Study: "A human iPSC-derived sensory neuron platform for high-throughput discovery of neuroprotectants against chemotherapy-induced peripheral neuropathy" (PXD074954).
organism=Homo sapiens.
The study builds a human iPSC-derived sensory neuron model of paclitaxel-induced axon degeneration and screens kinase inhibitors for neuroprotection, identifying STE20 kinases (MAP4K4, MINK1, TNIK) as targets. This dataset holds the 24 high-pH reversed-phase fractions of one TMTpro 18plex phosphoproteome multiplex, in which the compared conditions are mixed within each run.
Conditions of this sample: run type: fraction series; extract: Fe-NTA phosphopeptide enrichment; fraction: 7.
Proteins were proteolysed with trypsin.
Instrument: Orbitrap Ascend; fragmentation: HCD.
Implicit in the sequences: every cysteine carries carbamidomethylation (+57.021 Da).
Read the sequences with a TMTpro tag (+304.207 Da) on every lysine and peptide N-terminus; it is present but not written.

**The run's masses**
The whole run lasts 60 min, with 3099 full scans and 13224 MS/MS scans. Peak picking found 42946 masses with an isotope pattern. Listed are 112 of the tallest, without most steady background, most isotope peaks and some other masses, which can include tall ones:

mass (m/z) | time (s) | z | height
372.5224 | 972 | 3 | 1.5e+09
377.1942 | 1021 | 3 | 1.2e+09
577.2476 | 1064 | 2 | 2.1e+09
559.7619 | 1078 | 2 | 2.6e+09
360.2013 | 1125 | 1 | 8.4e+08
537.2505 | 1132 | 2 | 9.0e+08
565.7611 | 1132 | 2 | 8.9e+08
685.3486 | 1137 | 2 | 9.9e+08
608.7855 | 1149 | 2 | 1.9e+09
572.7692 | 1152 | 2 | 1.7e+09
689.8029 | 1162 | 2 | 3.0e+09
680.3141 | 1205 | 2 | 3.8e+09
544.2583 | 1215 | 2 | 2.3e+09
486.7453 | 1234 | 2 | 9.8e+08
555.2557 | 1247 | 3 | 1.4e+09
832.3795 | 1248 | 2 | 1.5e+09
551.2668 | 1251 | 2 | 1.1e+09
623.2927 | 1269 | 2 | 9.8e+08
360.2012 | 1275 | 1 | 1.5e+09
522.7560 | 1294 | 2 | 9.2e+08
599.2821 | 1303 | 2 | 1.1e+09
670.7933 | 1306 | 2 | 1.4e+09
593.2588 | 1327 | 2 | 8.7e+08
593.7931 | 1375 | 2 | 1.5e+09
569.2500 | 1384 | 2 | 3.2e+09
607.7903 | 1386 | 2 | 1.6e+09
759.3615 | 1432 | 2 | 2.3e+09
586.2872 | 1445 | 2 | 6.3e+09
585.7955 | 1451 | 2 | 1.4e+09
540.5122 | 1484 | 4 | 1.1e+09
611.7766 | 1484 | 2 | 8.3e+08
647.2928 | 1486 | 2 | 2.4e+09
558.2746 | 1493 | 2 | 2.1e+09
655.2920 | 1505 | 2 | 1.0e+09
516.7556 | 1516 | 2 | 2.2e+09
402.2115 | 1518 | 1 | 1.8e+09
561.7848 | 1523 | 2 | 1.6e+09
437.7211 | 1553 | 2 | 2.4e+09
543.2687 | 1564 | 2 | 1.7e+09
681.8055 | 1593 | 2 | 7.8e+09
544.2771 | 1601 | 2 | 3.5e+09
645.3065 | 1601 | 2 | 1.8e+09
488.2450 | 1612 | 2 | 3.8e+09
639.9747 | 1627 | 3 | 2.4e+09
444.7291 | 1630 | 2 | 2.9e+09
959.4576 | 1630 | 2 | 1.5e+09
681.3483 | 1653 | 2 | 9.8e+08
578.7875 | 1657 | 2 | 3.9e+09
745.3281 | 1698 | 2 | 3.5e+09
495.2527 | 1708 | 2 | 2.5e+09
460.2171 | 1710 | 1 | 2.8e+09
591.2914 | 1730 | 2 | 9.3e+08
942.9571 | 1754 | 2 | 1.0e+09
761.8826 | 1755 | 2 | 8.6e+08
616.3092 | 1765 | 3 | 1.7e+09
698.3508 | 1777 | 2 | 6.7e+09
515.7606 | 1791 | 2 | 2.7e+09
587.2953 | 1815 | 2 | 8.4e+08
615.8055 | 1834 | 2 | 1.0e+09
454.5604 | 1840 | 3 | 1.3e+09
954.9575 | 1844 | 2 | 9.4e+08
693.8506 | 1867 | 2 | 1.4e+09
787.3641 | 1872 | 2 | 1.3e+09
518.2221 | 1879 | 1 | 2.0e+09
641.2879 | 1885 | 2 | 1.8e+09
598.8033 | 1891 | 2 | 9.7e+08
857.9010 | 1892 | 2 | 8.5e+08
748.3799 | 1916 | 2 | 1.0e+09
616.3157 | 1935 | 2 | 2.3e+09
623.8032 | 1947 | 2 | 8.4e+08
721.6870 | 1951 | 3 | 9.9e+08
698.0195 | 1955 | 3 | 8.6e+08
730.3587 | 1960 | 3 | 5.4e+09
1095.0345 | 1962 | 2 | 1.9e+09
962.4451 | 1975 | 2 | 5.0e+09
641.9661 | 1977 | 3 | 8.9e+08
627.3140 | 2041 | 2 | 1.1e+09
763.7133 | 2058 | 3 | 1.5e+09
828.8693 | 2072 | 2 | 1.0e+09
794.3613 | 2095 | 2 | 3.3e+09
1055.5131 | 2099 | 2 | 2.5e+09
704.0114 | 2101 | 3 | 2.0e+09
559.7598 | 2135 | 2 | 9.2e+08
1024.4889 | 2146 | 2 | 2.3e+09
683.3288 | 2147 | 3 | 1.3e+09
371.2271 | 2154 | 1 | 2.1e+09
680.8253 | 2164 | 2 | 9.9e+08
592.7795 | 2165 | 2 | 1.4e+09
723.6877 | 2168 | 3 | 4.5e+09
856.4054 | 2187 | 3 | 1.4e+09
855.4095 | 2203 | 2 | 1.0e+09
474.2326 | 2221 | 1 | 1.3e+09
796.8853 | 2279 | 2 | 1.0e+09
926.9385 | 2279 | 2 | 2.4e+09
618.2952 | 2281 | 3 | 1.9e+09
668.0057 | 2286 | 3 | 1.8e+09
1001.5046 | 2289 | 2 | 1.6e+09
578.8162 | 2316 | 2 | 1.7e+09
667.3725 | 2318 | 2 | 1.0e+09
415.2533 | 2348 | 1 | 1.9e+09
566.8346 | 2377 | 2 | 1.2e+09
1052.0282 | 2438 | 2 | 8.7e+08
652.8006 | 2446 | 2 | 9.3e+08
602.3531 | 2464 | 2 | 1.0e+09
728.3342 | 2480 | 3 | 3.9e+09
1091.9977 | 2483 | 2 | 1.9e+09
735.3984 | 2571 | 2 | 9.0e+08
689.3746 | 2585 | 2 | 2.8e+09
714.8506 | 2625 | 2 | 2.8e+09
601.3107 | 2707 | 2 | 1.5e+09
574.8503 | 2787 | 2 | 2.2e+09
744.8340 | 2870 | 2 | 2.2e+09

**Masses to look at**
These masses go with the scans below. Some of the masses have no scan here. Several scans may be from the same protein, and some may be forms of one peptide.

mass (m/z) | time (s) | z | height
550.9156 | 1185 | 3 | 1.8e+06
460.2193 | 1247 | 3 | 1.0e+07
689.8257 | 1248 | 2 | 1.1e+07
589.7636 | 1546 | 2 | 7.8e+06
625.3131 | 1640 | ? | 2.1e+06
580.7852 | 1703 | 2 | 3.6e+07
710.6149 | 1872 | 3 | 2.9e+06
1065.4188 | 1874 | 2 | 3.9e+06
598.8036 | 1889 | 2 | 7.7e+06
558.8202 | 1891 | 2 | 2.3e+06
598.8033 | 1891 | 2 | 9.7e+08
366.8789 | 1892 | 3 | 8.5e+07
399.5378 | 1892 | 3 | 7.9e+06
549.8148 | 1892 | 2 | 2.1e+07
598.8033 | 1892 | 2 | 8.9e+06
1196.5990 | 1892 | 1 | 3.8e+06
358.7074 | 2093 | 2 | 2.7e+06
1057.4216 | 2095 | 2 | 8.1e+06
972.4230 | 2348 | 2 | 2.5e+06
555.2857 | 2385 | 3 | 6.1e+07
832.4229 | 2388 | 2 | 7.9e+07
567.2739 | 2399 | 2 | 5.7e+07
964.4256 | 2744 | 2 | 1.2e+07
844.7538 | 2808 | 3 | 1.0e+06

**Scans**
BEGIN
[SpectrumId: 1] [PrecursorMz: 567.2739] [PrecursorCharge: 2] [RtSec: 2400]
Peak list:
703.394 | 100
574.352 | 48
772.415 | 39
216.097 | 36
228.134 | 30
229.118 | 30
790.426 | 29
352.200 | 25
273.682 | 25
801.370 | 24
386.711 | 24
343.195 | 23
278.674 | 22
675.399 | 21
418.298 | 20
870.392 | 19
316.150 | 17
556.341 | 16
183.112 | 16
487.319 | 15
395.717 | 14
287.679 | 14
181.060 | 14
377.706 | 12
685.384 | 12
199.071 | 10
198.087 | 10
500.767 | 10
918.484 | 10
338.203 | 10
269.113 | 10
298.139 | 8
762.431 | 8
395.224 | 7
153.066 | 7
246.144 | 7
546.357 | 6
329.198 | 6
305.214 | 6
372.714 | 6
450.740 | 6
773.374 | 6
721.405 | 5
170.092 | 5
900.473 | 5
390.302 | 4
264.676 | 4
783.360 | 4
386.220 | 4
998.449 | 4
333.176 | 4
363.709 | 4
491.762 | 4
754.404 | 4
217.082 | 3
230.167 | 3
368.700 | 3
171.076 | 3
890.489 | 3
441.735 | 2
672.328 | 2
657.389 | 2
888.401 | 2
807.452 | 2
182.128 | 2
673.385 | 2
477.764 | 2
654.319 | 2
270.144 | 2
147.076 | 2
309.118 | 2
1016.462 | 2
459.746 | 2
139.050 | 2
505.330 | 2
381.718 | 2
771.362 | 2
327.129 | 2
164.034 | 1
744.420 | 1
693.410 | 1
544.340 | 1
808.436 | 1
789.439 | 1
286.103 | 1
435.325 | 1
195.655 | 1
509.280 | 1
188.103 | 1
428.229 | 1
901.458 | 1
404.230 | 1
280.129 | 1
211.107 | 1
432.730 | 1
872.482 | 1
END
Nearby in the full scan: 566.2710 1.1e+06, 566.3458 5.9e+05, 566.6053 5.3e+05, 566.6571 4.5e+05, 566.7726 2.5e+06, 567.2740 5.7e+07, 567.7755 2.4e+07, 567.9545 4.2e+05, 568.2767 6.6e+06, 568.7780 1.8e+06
Ranking: {"LS(+79.97)SESQV": "more likely than not", "LSS(+79.97)ESQV": "less likely"}
Protein: Low-density lipoprotein receptor-related protein 4 (LRP4, O75096)
Assigned peaks (best match):
ion	m/z
y2	246.144
y3	333.176
b1	418.298
b3	672.328
b4	801.370
b5	888.401
b6	1016.462
y2-H2O	228.134
y2-NH3	229.118
y3-NH3	316.150
b2-H3PO4	487.319
b3-H3PO4	574.352
b3-H2O	654.319
b4-H3PO4	703.394
b4-H2O	783.360
b5-H3PO4	790.426
b5-H2O	870.392
b6-H3PO4	918.484
b6-H2O	998.449
a1	390.302
a4	773.374
cleaved tag	305.214

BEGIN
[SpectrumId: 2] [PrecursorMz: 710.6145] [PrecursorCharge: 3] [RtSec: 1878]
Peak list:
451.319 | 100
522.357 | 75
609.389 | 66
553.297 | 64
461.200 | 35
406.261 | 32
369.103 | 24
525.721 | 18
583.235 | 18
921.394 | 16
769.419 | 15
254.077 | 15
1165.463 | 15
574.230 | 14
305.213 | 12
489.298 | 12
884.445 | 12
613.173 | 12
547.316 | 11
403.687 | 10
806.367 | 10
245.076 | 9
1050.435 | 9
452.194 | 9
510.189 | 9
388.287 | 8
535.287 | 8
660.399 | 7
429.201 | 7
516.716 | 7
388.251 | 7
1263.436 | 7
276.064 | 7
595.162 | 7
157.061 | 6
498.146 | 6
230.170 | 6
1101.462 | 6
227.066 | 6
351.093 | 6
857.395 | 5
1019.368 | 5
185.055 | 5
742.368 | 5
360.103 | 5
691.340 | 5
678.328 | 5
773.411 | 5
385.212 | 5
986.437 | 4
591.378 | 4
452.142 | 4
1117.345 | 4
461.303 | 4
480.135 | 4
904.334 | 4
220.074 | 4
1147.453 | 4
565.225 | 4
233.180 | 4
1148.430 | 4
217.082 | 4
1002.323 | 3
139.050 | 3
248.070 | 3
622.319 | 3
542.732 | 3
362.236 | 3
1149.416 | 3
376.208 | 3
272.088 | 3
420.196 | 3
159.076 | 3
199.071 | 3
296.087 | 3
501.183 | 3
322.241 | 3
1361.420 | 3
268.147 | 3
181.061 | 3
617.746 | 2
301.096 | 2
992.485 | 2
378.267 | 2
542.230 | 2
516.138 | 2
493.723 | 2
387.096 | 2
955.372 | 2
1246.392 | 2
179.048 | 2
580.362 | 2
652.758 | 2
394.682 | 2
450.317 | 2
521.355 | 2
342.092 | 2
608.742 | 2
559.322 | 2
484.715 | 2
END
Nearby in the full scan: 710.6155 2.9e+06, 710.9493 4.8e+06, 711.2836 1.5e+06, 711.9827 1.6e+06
Ranking: {"TM(+15.99)S(+79.97)S(+79.97)DDEDCSAK": "almost certain"}
Protein: Integrator complex subunit 10 (INTS10, Q9NVR2)
Assigned peaks:
ion	m/z
y1	451.319
y2	522.357
y3	609.389
y4	769.419
y4++	385.212
y5	884.445
b1	406.261
b2	553.297
b5	1002.323
b6	1117.345
b7	1246.392
b8	1361.420
y3-H2O	591.378
y4-H2O++	376.208
b2-CH4SO	489.298
b2-H2O	535.287
b3-H3PO4	622.319
b6-H3PO4	1019.368
b8-H3PO4	1263.436
a1	378.267
internal SA	159.076
internal DE-CO	217.082
internal CS-CO	220.074
internal DE-H2O	227.066
internal DE	245.076
internal CS	248.070
internal DC	276.064
internal DDE-H2O	342.092
internal DDE	360.103
cleaved tag	305.213

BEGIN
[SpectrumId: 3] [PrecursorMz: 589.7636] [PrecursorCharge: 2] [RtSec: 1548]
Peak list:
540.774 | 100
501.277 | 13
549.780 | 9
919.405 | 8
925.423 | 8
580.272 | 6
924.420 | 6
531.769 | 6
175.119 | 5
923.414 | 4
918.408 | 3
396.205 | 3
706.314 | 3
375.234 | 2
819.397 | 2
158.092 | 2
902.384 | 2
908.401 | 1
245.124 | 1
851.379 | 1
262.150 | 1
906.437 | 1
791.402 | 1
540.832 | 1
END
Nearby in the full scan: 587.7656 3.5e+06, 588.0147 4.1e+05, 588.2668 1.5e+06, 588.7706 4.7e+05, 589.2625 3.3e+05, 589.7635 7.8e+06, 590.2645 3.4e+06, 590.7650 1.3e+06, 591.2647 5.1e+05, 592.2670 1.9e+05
Ranking: {"CDGS(+79.97)LSR": "almost certain"}
Protein: Biorientation of chromosomes in cell division protein 1-like 1 (BOD1L1, Q8NFC6)
Assigned peaks:
ion	m/z
y1	175.119
y2	262.150
y3	375.234
b2	580.272
y1-NH3	158.092
y2-NH3	245.124
y5-H3PO4	501.277
b4-H3PO4	706.314
b5-H3PO4	819.397
b6-H3PO4	906.437
precursor-H3PO4++	540.774

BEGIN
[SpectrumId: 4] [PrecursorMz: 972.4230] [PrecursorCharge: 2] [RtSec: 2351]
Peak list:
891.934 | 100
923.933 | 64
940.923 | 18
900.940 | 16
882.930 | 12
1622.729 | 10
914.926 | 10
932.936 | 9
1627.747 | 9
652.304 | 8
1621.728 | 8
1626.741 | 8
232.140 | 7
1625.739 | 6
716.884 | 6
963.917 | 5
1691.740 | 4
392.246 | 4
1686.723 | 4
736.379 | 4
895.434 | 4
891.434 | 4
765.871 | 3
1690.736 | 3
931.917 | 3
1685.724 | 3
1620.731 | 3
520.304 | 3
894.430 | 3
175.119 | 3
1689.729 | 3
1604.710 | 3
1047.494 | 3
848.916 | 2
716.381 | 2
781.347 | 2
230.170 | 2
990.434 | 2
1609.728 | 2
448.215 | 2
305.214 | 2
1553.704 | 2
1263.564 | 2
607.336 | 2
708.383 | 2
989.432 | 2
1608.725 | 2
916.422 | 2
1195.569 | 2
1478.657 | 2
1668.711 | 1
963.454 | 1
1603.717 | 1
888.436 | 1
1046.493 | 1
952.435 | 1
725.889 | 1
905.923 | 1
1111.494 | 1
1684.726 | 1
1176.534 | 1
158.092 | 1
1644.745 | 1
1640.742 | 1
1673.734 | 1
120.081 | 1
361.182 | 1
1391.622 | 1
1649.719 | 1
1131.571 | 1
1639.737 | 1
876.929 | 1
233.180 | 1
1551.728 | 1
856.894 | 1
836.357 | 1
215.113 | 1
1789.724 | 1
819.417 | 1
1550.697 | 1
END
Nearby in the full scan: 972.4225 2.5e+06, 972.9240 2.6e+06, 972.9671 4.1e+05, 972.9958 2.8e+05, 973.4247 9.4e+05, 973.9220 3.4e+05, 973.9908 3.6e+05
Ranking: {"SQSEM(+15.99)S(+79.97)LEGFSEGR": "highly likely"}
Protein: Diacylglycerol lipase-alpha (DAGLA, Q9Y4D2)
Assigned peaks:
ion	m/z
y1	175.119
y2	232.140
y3	361.182
y4	448.215
y6	652.304
y7	781.347
y8	894.430
b1	392.246
b2	520.304
b3	607.336
b4	736.379
y1-NH3	158.092
y2-NH3	215.113
y9-H3PO4	963.454
b5-CH4SO	819.417
b6-H3PO4	952.435
a4	708.383
precursor-NH3++	963.917
immonium F	120.081
cleaved tag	305.214

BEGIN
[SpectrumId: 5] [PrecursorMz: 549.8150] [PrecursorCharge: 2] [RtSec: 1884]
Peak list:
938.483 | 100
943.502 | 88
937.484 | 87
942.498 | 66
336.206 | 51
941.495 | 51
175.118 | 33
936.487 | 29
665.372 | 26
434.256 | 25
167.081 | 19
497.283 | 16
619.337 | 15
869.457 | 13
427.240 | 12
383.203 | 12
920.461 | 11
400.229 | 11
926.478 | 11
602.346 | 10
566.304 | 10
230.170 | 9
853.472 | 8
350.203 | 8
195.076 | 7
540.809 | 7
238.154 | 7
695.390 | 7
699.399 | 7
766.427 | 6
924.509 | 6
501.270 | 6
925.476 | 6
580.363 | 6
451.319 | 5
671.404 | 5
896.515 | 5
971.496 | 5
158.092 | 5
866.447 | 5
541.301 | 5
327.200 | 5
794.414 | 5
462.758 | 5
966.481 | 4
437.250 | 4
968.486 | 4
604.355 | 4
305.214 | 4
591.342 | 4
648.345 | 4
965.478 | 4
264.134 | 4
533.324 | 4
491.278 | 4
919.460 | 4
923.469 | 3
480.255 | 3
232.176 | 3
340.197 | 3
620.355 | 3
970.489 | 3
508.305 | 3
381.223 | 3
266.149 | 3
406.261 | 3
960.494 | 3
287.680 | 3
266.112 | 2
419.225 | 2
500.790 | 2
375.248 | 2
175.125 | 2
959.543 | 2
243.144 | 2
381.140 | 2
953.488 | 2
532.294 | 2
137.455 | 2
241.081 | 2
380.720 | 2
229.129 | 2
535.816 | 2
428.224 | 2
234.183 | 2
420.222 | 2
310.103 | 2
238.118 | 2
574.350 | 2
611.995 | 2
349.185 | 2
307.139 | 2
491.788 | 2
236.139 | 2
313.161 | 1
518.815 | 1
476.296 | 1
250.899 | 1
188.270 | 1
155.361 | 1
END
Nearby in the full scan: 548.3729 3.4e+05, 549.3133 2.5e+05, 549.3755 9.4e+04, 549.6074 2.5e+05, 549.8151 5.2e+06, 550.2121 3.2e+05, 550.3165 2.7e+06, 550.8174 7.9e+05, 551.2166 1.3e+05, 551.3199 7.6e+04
Ranking: {"EVS(-18.01)PPGAR": "highly likely"}
Protein: Biorientation of chromosomes in cell division protein 1-like 1 (BOD1L1, Q8NFC6)
Assigned peaks:
ion	m/z
y1	175.118
y4	400.229
y5	497.283
y6	566.304
y7	665.372
b1	434.256
b2	533.324
b3	602.346
b4	699.399
b6	853.472
b7	924.509
y1-NH3	158.092
y2-NH3	229.129
y4-NH3	383.203
y5-NH3	480.255
y7-NH3	648.345
a1	406.261
a3	574.350
a4	671.404
a7	896.515
precursor-H2O++	540.809
precursor-NH3++	541.301
internal S(-18.01)PP	264.134
internal VS(-18.01)P	266.149
cleaved tag	305.214

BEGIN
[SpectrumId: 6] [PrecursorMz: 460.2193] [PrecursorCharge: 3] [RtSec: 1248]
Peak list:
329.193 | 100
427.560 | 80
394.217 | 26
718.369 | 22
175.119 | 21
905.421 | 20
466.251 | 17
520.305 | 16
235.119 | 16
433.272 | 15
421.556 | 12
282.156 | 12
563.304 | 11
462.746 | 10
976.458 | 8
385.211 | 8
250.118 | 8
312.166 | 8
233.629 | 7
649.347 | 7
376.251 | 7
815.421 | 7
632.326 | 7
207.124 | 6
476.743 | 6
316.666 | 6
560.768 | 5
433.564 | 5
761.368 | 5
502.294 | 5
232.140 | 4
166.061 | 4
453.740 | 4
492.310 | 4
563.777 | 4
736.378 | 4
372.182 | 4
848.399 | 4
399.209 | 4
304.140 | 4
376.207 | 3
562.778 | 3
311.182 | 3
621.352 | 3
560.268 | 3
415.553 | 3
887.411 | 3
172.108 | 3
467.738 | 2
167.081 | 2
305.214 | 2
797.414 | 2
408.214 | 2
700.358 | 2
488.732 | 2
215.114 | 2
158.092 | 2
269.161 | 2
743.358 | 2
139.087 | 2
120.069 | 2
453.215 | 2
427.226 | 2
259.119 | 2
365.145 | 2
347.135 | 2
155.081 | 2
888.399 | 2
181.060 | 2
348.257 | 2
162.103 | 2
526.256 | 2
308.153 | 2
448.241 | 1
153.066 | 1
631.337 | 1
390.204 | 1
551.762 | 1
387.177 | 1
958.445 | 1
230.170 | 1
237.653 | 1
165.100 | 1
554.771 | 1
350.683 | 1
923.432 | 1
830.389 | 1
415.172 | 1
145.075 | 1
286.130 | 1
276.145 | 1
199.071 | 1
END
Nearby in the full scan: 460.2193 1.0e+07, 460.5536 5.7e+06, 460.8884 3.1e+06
Ranking: {"AGSES(+79.97)PHPGR": "almost certain"}
Protein: Nck-associated protein 5-like (NCKAP5L, Q9HCH0)
Assigned peaks:
ion	m/z
y1	175.119
y2	232.140
y3	329.193
y3++	165.100
y4	466.251
y4++	233.629
y5	563.304
y5++	282.156
b1	376.251
b2	433.272
b3	520.305
b4	649.347
y1-NH3	158.092
y2-NH3	215.114
y3-H2O	311.182
y3-NH3	312.166
y4-H2O	448.241
y6-H3PO4	632.326
y6-H3PO4++	316.666
y7-H3PO4	761.368
y8-H3PO4	848.399
y9-H3PO4	905.421
y9-H3PO4++	453.215
b3-H2O	502.294
b4-H2O	631.337
b5-H3PO4	718.369
b6-H3PO4	815.421
b7-H3PO4++	476.743
a1	348.257
a3	492.310
a4	621.352
precursor-H3PO4+++	427.560
internal PG	155.081
internal PH-CO	207.124
internal PH	235.119
cleaved tag	305.214

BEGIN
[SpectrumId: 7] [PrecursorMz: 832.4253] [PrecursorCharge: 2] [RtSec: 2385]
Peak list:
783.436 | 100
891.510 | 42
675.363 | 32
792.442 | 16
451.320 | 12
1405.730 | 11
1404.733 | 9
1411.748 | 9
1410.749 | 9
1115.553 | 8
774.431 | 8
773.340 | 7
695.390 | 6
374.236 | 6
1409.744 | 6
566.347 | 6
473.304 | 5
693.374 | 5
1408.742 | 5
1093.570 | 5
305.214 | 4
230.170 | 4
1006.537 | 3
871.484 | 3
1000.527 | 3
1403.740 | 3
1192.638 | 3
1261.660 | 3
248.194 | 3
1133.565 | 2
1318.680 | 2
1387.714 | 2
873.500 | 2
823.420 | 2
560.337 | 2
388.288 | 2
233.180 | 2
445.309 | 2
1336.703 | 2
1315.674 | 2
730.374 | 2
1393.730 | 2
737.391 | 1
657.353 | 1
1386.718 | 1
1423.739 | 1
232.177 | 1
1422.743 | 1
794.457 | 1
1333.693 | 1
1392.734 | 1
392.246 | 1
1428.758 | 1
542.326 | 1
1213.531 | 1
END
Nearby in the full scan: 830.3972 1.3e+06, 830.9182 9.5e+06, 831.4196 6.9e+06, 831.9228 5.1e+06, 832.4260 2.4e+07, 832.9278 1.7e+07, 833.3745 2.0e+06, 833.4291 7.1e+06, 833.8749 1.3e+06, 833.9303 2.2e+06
Ranking: {"S(+79.97)VSDPVEDK": "almost certain"}
Protein: Biorientation of chromosomes in cell division protein 1-like 1 (BOD1L1, Q8NFC6)
Assigned peaks:
ion	m/z
y1	451.320
y2	566.347
y3	695.390
y4	794.457
y5	891.510
y6	1006.537
y7	1093.570
y8	1192.638
b4	773.340
b8	1213.531
y5-H2O	873.500
b2-H3PO4	473.304
b3-H3PO4	560.337
b4-H3PO4	675.363
b6-H3PO4	871.484
b7-H3PO4	1000.527
b8-H3PO4	1115.553
precursor-H3PO4++	783.436
precursor-H2O++	823.420
cleaved tag	305.214

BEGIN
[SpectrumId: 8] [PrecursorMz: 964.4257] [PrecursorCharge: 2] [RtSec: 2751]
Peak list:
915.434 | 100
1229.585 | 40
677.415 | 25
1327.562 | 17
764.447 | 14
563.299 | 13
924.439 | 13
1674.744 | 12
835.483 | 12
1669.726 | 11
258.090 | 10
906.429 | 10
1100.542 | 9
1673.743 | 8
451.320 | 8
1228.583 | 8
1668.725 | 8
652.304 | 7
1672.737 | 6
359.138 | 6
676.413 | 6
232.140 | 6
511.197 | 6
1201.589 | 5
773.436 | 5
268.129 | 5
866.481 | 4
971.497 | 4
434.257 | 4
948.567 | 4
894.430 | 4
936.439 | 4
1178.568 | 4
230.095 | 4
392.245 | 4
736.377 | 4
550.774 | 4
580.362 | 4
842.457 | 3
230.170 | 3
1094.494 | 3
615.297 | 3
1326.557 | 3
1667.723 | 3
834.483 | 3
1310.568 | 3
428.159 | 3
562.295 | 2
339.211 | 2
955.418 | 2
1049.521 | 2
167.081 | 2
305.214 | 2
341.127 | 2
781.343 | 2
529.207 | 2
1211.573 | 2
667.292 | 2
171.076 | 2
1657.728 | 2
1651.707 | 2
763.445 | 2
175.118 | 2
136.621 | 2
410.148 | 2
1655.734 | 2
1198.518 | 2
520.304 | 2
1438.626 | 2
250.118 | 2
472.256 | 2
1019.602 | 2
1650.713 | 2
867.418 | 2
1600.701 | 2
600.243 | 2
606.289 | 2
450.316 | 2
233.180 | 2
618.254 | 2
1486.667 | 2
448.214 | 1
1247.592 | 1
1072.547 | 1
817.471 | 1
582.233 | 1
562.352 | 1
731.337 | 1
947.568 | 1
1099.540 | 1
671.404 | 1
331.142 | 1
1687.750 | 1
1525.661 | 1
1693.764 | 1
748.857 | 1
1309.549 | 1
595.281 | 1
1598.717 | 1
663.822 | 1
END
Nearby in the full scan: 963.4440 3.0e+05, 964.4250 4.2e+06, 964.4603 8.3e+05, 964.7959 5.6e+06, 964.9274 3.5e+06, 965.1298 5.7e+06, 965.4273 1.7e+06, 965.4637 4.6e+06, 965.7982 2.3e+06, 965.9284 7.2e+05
Compared with scan 4, this peptide measures about 15.99 Da lighter. Recurring here: that scan's b2, b4, y1, y2, y4, y6, y7 and y8.
Ranking: {"SQSEMS(+79.97)LEGFSEGR": "almost certain"}
Protein: Diacylglycerol lipase-alpha (DAGLA, Q9Y4D2)
Assigned peaks:
ion	m/z
y1	175.118
y2	232.140
y4	448.214
y5	595.281
y6	652.304
y7	781.343
y8	894.430
b1	392.245
b2	520.304
b4	736.377
b5	867.418
y10-H3PO4	1094.494
y12-H3PO4	1310.568
y13-H3PO4	1438.626
b6-H3PO4	936.439
b7-H3PO4	1049.521
b8-H3PO4	1178.568
b12-H3PO4	1598.717
precursor-H3PO4++	915.434
precursor-H2O++	955.418
cleaved tag	305.214

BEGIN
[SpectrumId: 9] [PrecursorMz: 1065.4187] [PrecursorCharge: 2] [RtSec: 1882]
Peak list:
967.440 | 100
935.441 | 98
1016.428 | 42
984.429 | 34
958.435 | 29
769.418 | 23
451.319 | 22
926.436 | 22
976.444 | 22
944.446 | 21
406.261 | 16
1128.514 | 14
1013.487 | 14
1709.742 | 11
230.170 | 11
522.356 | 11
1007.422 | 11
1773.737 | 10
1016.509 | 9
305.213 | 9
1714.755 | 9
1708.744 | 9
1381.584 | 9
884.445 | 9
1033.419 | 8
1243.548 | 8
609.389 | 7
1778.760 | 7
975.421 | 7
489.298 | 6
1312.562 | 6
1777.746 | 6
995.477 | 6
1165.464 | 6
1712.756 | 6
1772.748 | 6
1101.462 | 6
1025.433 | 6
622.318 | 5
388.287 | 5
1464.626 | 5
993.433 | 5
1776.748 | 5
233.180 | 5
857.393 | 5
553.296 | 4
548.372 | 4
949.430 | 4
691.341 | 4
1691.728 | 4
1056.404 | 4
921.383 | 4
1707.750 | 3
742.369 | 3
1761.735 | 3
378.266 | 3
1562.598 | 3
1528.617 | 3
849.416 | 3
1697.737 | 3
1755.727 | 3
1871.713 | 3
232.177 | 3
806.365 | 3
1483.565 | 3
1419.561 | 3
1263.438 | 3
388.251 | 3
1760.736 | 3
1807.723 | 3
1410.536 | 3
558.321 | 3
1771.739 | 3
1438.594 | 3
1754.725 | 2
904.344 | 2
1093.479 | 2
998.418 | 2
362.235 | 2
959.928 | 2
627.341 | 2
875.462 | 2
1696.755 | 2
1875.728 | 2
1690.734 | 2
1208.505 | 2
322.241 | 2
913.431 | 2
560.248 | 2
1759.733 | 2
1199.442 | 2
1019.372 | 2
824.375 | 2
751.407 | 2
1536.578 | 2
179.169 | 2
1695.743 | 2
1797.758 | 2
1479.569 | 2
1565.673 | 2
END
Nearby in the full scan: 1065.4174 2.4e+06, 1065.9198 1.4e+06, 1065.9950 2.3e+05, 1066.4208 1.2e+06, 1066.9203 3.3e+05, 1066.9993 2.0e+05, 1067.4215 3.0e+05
The same neutral mass as scan 2, in a different charge state and at about the same time. Recurring here: that scan's b1, b2, y1, y2, y3, y4 and y5.
Ranking: {"TM(+15.99)S(+79.97)S(+79.97)DDEDCSAK": "almost certain"}
Protein: Integrator complex subunit 10 (INTS10, Q9NVR2)
Assigned peaks:
ion	m/z
y1	451.319
y2	522.356
y3	609.389
y4	769.418
y5	884.445
y6	1013.487
y7	1128.514
y8	1243.548
y9	1410.536
b1	406.261
b2	553.296
y4-H2O	751.407
y6-H2O	995.477
y9-H3PO4	1312.562
y10-H3PO4	1479.569
b2-CH4SO	489.298
b3-H3PO4	622.318
b5-H3PO4	904.344
b6-H3PO4	1019.372
b8-H3PO4	1263.438
a1	378.266
precursor-H3PO4++	1016.428
precursor-CH4SO++	1033.419
precursor-H2O++	1056.404
cleaved tag	305.213

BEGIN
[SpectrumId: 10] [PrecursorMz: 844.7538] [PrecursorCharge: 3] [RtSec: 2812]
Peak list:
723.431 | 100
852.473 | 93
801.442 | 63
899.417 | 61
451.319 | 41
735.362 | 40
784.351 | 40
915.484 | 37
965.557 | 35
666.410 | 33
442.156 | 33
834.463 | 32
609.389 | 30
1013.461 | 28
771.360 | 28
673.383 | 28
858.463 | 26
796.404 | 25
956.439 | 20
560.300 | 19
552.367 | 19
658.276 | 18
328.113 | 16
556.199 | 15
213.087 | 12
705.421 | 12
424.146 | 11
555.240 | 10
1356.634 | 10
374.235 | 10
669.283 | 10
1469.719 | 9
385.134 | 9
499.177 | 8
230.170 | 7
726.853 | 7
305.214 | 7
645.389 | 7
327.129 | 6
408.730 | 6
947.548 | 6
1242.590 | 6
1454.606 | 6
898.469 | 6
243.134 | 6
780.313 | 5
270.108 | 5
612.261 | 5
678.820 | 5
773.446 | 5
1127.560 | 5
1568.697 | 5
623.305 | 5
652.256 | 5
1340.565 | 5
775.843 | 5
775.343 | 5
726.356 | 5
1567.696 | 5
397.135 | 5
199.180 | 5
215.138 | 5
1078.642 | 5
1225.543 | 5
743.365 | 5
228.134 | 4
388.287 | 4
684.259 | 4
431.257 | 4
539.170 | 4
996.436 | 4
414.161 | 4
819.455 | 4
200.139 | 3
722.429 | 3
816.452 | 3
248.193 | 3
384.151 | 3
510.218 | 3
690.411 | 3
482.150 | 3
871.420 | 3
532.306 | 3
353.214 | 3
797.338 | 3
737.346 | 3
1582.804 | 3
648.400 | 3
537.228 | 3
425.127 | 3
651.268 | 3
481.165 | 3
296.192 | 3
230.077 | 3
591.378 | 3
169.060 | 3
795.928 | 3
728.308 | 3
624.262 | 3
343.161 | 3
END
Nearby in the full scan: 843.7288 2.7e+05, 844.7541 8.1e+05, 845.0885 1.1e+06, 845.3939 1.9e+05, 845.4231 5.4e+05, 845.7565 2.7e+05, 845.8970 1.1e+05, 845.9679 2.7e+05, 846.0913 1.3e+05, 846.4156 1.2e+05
Ranking: {"S(+79.97)GELQGGPDDNLIEGGGTK": "almost certain"}
Protein: Exocyst complex component 4 (EXOC4, Q96A65)
Assigned peaks:
ion	m/z
y1	451.319
y2	552.367
y3	609.389
y4	666.410
y5	723.431
y6	852.473
y7	965.557
y8	1078.642
b3	658.276
b4	771.360
b5	899.417
b6	956.439
b7	1013.461
b9	1225.543
b10	1340.565
b11	1454.606
b12	1567.696
y3-H2O	591.378
y3-H2O++	296.192
y4-H2O	648.400
y5-H2O	705.421
y5-H2O++	353.214
y6-H2O	834.463
y7-H2O	947.548
b2-H3PO4	431.257
b3-H3PO4	560.300
b4-H3PO4	673.383
b5-H3PO4	801.442
b6-H3PO4	858.463
b7-H3PO4	915.484
b7-NH3	996.436
b9-H3PO4	1127.560
b10-H3PO4	1242.590
b11-H3PO4	1356.634
b12-H3PO4	1469.719
b13-H3PO4	1582.804
a4	743.365
a5	871.420
internal NL-CO	200.139
internal PD	213.087
internal EL-CO	215.138
internal NL	228.134
internal DN	230.077
internal EL	243.134
internal GPD	270.108
internal GGPD	327.129
internal PDD	328.113
internal DNL	343.161
internal GPDD	385.134
internal PDDN	442.156
internal PDDNL	555.240
cleaved tag	305.214
b12 M+1	1568.697

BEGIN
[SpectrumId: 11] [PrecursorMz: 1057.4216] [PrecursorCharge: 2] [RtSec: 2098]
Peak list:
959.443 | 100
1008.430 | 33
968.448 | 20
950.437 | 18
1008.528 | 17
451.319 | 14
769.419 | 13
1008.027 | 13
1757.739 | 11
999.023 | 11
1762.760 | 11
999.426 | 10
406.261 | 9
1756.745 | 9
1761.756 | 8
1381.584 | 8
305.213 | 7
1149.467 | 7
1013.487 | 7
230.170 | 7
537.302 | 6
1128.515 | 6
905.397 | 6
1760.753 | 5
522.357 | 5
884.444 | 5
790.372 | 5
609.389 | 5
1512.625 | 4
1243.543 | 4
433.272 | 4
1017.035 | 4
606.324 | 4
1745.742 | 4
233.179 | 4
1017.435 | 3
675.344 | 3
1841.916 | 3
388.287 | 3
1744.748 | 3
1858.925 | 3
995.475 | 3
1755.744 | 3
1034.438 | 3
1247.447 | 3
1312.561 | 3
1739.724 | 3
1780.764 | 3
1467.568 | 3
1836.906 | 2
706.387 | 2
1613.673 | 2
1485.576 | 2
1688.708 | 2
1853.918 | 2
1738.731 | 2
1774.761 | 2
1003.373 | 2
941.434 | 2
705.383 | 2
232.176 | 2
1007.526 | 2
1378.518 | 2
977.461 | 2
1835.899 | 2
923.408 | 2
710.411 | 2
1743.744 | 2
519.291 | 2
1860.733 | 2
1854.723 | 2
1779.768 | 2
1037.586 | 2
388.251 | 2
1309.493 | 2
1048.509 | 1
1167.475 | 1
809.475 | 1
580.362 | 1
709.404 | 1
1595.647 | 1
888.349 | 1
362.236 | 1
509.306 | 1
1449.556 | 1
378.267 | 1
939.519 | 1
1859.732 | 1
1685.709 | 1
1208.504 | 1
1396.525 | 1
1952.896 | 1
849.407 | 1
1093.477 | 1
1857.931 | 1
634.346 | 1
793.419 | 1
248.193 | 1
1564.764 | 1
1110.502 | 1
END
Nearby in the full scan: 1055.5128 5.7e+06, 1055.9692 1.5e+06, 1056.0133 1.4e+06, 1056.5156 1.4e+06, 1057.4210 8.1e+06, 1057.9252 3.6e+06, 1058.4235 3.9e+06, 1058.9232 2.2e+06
Against scan 2, the neutral mass is about 15.99 Da lighter. The peaks in common include scan 2's b1, y1, y2, y3, y4 and y5. Shifted by that mass: scan 2's b2 to 537.302.
Ranking: {"TMS(+79.97)S(+79.97)DDEDCSAK": "almost certain"}
Protein: Integrator complex subunit 10 (INTS10, Q9NVR2)
Assigned peaks:
ion	m/z
y1	451.319
y2	522.357
y3	609.389
y4	769.419
y5	884.444
y6	1013.487
y7	1128.515
y8	1243.543
b1	406.261
b2	537.302
y6-H2O	995.475
y7-H2O	1110.502
y9-H3PO4	1312.561
b2-H2O	519.291
b3-H3PO4	606.324
b5-H3PO4	888.349
b6-H3PO4	1003.373
b8-H3PO4	1247.447
a1	378.267
a2	509.306
precursor-H3PO4++	1008.430
cleaved tag	305.213

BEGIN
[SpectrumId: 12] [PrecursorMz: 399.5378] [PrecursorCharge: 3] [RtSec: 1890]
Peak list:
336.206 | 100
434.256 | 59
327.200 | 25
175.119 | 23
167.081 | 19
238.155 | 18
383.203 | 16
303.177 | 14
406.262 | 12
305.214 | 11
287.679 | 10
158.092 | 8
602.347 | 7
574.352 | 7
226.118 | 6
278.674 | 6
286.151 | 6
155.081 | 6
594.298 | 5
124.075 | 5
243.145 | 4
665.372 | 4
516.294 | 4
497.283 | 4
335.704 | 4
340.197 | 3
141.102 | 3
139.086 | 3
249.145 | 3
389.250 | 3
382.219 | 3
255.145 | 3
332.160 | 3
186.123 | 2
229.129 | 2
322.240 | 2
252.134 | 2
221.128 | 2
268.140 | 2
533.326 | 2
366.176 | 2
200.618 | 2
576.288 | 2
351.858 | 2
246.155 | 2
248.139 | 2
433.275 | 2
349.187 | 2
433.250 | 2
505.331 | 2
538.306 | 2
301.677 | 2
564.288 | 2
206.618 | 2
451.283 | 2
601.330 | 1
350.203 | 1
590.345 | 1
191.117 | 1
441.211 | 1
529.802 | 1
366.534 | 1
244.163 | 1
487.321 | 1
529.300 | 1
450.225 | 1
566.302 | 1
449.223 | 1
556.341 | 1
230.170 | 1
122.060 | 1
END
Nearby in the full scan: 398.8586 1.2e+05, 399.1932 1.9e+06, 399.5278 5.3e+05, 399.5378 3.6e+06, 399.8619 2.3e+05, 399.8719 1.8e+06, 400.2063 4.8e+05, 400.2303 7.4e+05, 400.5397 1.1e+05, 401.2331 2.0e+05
Relative to scan 5, the neutral mass is about 97.98 Da heavier. Recurring here: that scan's b1, b2, y1 and y5.
Ranking: {"EVS(+79.97)PPGAR": "almost certain"}
Protein: Biorientation of chromosomes in cell division protein 1-like 1 (BOD1L1, Q8NFC6)
Assigned peaks:
ion	m/z
y1	175.119
y2	246.155
y3	303.177
y4++	200.618
y5	497.283
y5++	249.145
b1	434.256
b2	533.326
y1-NH3	158.092
y2-NH3	229.129
y3-NH3	286.151
y4-H2O	382.219
y4-NH3	383.203
y6-H3PO4	566.302
y7-H3PO4	665.372
b3-H3PO4	602.347
a1	406.262
a2	505.331
internal PGA	226.118
internal PPG	252.134
cleaved tag	305.214

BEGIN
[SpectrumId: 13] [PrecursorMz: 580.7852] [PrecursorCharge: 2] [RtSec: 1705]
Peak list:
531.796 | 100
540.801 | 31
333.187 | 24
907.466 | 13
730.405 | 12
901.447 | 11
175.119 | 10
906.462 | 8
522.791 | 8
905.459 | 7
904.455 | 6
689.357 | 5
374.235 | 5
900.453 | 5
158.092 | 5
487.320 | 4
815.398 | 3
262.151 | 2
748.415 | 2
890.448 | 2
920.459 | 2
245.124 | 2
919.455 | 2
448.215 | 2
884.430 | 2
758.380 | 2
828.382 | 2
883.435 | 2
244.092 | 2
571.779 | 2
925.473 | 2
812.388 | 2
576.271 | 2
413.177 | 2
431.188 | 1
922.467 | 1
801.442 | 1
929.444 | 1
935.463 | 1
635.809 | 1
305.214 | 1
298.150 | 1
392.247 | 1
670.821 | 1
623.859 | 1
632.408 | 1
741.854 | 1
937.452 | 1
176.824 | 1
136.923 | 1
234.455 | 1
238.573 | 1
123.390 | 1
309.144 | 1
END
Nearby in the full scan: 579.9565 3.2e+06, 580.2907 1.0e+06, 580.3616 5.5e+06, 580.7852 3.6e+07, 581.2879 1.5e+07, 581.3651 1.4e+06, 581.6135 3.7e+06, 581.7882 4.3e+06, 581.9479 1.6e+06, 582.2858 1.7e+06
Ranking: {"S(+79.97)LQDASR": "almost certain"}
Protein: Pre-B-cell leukemia transcription factor-interacting protein 1 (PBXIP1, Q96AQ6)
Assigned peaks:
ion	m/z
y1	175.119
y2	262.151
y3	333.187
y4	448.215
y5	576.271
y6	689.357
b4	828.382
y1-NH3	158.092
y2-NH3	245.124
y4-NH3	431.188
b2-H3PO4	487.320
b4-H3PO4	730.405
b5-H3PO4	801.442
precursor-H3PO4++	531.796
precursor-H2O++	571.779
internal QD	244.092
cleaved tag	305.214

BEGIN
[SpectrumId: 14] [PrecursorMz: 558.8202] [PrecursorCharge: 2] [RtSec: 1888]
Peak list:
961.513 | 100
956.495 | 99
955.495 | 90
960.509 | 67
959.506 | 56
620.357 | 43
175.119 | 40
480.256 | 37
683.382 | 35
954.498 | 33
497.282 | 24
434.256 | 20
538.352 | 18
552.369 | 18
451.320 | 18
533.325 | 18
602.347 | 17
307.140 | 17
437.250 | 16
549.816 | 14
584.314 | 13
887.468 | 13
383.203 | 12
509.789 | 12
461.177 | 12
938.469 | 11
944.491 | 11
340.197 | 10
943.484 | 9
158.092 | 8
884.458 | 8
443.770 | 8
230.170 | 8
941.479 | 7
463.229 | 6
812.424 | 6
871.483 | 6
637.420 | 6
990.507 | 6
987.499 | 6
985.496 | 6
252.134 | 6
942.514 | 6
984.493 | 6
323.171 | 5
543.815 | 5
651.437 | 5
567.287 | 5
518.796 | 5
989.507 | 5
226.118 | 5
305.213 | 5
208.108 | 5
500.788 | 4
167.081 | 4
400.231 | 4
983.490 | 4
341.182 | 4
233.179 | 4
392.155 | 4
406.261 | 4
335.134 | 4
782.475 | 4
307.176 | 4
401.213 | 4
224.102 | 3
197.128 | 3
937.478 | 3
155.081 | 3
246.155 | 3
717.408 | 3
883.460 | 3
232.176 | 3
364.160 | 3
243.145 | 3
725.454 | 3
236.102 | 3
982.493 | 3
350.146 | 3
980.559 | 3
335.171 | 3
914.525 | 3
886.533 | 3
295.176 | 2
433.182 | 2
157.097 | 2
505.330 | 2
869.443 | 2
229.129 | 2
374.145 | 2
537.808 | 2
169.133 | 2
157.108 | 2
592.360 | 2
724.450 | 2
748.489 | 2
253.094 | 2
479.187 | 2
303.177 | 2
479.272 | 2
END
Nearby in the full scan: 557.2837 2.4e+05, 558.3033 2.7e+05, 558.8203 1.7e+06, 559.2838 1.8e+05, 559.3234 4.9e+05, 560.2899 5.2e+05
Relative to scan 5, the neutral mass is about 18.01 Da heavier. The peaks in common include scan 5's b1, b2, y1, y4 and y5. Moved by the same mass: scan 5's b3 to 620.357, b4 to 717.408, b6 to 871.483, b7 to 942.514, y6 to 584.314.
Ranking: {"EVSPPGAR": "almost certain"}
Protein: Biorientation of chromosomes in cell division protein 1-like 1 (BOD1L1, Q8NFC6)
Assigned peaks:
ion	m/z
y1	175.119
y2	246.155
y3	303.177
y4	400.231
y5	497.282
y6	584.314
y7	683.382
b1	434.256
b2	533.325
b3	620.357
b4	717.408
b6	871.483
b7	942.514
y1-H2O	157.108
y1-NH3	158.092
y2-NH3	229.129
y4-NH3	383.203
y5-NH3	480.256
y6-NH3	567.287
b3-H2O	602.347
a1	406.261
a2	505.330
a3	592.360
a7	914.525
precursor-H2O++	549.816
internal PGA	226.118
internal PPG	252.134
internal PPGA	323.171
cleaved tag	305.213

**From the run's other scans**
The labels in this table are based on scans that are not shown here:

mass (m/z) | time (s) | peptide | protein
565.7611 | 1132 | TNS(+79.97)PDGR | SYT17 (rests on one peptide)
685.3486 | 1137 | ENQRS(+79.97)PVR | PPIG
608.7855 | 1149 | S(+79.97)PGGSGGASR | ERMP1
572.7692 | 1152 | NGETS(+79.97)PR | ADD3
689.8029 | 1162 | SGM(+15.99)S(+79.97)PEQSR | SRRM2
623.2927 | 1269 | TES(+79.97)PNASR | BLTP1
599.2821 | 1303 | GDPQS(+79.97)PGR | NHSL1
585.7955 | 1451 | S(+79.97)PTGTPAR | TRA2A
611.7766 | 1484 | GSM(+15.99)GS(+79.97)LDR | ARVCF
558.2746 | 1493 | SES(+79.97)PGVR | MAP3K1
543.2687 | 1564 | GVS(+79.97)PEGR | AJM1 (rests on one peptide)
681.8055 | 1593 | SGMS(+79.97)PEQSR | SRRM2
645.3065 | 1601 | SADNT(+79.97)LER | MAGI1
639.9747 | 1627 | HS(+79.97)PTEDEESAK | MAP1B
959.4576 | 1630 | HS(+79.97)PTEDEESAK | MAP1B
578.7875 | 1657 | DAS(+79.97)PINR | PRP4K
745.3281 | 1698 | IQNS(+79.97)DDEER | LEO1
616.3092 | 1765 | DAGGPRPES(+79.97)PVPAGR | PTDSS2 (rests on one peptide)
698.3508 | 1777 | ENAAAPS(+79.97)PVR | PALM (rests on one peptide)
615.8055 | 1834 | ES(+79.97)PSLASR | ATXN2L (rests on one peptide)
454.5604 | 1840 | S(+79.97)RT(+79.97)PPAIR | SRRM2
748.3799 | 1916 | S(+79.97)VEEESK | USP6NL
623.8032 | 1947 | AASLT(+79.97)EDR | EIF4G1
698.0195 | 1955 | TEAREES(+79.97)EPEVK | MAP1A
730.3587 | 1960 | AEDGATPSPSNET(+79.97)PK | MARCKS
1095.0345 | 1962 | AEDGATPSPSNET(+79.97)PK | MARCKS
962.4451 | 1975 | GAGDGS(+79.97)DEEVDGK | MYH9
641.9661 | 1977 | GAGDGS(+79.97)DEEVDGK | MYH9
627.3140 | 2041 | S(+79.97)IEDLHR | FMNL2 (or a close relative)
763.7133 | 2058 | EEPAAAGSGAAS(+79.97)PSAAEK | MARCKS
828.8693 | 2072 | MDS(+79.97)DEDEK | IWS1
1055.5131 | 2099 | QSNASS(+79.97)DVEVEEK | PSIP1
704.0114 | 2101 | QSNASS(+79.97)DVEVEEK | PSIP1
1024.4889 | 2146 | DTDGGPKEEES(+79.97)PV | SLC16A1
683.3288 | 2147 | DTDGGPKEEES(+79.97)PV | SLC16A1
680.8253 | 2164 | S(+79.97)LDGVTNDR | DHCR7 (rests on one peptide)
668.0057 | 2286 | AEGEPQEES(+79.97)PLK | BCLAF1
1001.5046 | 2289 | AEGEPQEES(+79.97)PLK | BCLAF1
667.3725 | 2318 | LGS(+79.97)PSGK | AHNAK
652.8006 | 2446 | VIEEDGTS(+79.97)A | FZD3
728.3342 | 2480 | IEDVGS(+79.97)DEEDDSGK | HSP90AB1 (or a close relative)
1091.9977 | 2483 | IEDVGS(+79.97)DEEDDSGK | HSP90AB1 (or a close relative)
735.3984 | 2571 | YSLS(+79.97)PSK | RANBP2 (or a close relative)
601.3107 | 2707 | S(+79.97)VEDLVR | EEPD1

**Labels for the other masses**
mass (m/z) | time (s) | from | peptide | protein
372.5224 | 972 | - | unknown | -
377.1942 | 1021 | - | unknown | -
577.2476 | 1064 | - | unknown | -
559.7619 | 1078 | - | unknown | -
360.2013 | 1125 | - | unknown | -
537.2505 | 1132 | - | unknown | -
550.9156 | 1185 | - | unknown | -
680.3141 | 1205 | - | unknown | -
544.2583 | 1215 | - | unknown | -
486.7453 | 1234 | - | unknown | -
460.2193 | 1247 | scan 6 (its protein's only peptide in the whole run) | AGSES(+79.97)PHPGR | NCKAP5L (rests on one peptide)
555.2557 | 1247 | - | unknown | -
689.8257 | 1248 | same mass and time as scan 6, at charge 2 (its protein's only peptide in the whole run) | AGSES(+79.97)PHPGR | NCKAP5L (rests on one peptide)
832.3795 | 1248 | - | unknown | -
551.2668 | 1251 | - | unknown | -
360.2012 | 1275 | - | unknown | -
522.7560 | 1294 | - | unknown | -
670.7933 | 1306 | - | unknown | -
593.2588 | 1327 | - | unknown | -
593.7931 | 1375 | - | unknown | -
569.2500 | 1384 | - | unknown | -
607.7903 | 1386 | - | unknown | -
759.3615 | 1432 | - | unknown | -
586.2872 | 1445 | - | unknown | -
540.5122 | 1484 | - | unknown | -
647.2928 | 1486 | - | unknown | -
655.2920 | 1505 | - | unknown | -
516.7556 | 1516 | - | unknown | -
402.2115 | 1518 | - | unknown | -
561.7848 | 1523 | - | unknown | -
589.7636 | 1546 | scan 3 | CDGS(+79.97)LSR | BOD1L1
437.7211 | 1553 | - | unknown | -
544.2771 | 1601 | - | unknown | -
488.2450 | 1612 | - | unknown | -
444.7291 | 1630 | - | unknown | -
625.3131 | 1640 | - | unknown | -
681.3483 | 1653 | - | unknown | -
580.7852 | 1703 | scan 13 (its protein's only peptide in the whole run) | S(+79.97)LQDASR | PBXIP1 (rests on one peptide)
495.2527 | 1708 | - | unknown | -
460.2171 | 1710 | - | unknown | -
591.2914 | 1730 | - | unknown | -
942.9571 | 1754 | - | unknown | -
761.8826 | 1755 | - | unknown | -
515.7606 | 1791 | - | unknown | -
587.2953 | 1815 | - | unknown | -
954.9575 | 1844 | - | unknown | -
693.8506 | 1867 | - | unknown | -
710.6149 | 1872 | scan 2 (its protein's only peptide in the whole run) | TM(+15.99)S(+79.97)S(+79.97)DDEDCSAK | INTS10 (rests on one peptide)
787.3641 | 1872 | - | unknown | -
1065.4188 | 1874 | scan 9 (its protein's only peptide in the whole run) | TM(+15.99)S(+79.97)S(+79.97)DDEDCSAK | INTS10 (rests on one peptide)
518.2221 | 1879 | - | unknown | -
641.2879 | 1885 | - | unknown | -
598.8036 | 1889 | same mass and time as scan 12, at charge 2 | EVS(+79.97)PPGAR | BOD1L1
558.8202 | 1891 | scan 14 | EVSPPGAR | BOD1L1
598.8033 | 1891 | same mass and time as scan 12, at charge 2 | EVS(+79.97)PPGAR | BOD1L1
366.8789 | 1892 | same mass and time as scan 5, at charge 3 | EVS(-18.01)PPGAR | BOD1L1
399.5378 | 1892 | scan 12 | EVS(+79.97)PPGAR | BOD1L1
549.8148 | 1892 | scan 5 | EVS(-18.01)PPGAR | BOD1L1
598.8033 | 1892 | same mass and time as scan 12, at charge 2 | EVS(+79.97)PPGAR | BOD1L1
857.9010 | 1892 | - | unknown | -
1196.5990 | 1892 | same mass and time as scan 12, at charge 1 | EVS(+79.97)PPGAR | BOD1L1
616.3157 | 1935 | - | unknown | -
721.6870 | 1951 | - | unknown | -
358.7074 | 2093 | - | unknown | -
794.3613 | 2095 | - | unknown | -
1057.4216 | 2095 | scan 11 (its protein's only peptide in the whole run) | TMS(+79.97)S(+79.97)DDEDCSAK | INTS10 (rests on one peptide)
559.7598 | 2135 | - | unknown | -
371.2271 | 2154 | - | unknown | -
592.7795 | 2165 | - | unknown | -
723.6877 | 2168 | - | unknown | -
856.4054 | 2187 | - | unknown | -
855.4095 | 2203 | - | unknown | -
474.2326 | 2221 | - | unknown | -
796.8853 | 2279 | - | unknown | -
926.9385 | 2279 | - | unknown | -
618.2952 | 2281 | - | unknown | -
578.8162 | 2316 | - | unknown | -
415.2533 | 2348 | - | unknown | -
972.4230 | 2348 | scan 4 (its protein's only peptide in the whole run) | SQSEM(+15.99)S(+79.97)LEGFSEGR | DAGLA (rests on one peptide)
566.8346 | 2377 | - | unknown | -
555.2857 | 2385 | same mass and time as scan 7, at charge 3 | S(+79.97)VSDPVEDK | BOD1L1
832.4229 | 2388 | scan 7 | S(+79.97)VSDPVEDK | BOD1L1
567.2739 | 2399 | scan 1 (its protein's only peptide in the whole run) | LS(+79.97)SESQV (site uncertain) | LRP4 (rests on one peptide)
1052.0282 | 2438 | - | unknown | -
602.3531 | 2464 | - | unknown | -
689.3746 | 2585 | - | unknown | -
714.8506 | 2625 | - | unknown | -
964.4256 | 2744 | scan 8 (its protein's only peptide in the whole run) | SQSEMS(+79.97)LEGFSEGR | DAGLA (rests on one peptide)
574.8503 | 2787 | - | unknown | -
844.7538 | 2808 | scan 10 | S(+79.97)GELQGGPDDNLIEGGGTK | EXOC4
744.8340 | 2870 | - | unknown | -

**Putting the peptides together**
- Scans 3, 5, 7, 12 and 14: 3 peptides of Biorientation of chromosomes in cell division protein 1-like 1 (BOD1L1, Q8NFC6). These scans cover residues 1663-1669, 2973-2981 and 3027-3034 of its 3051 residues.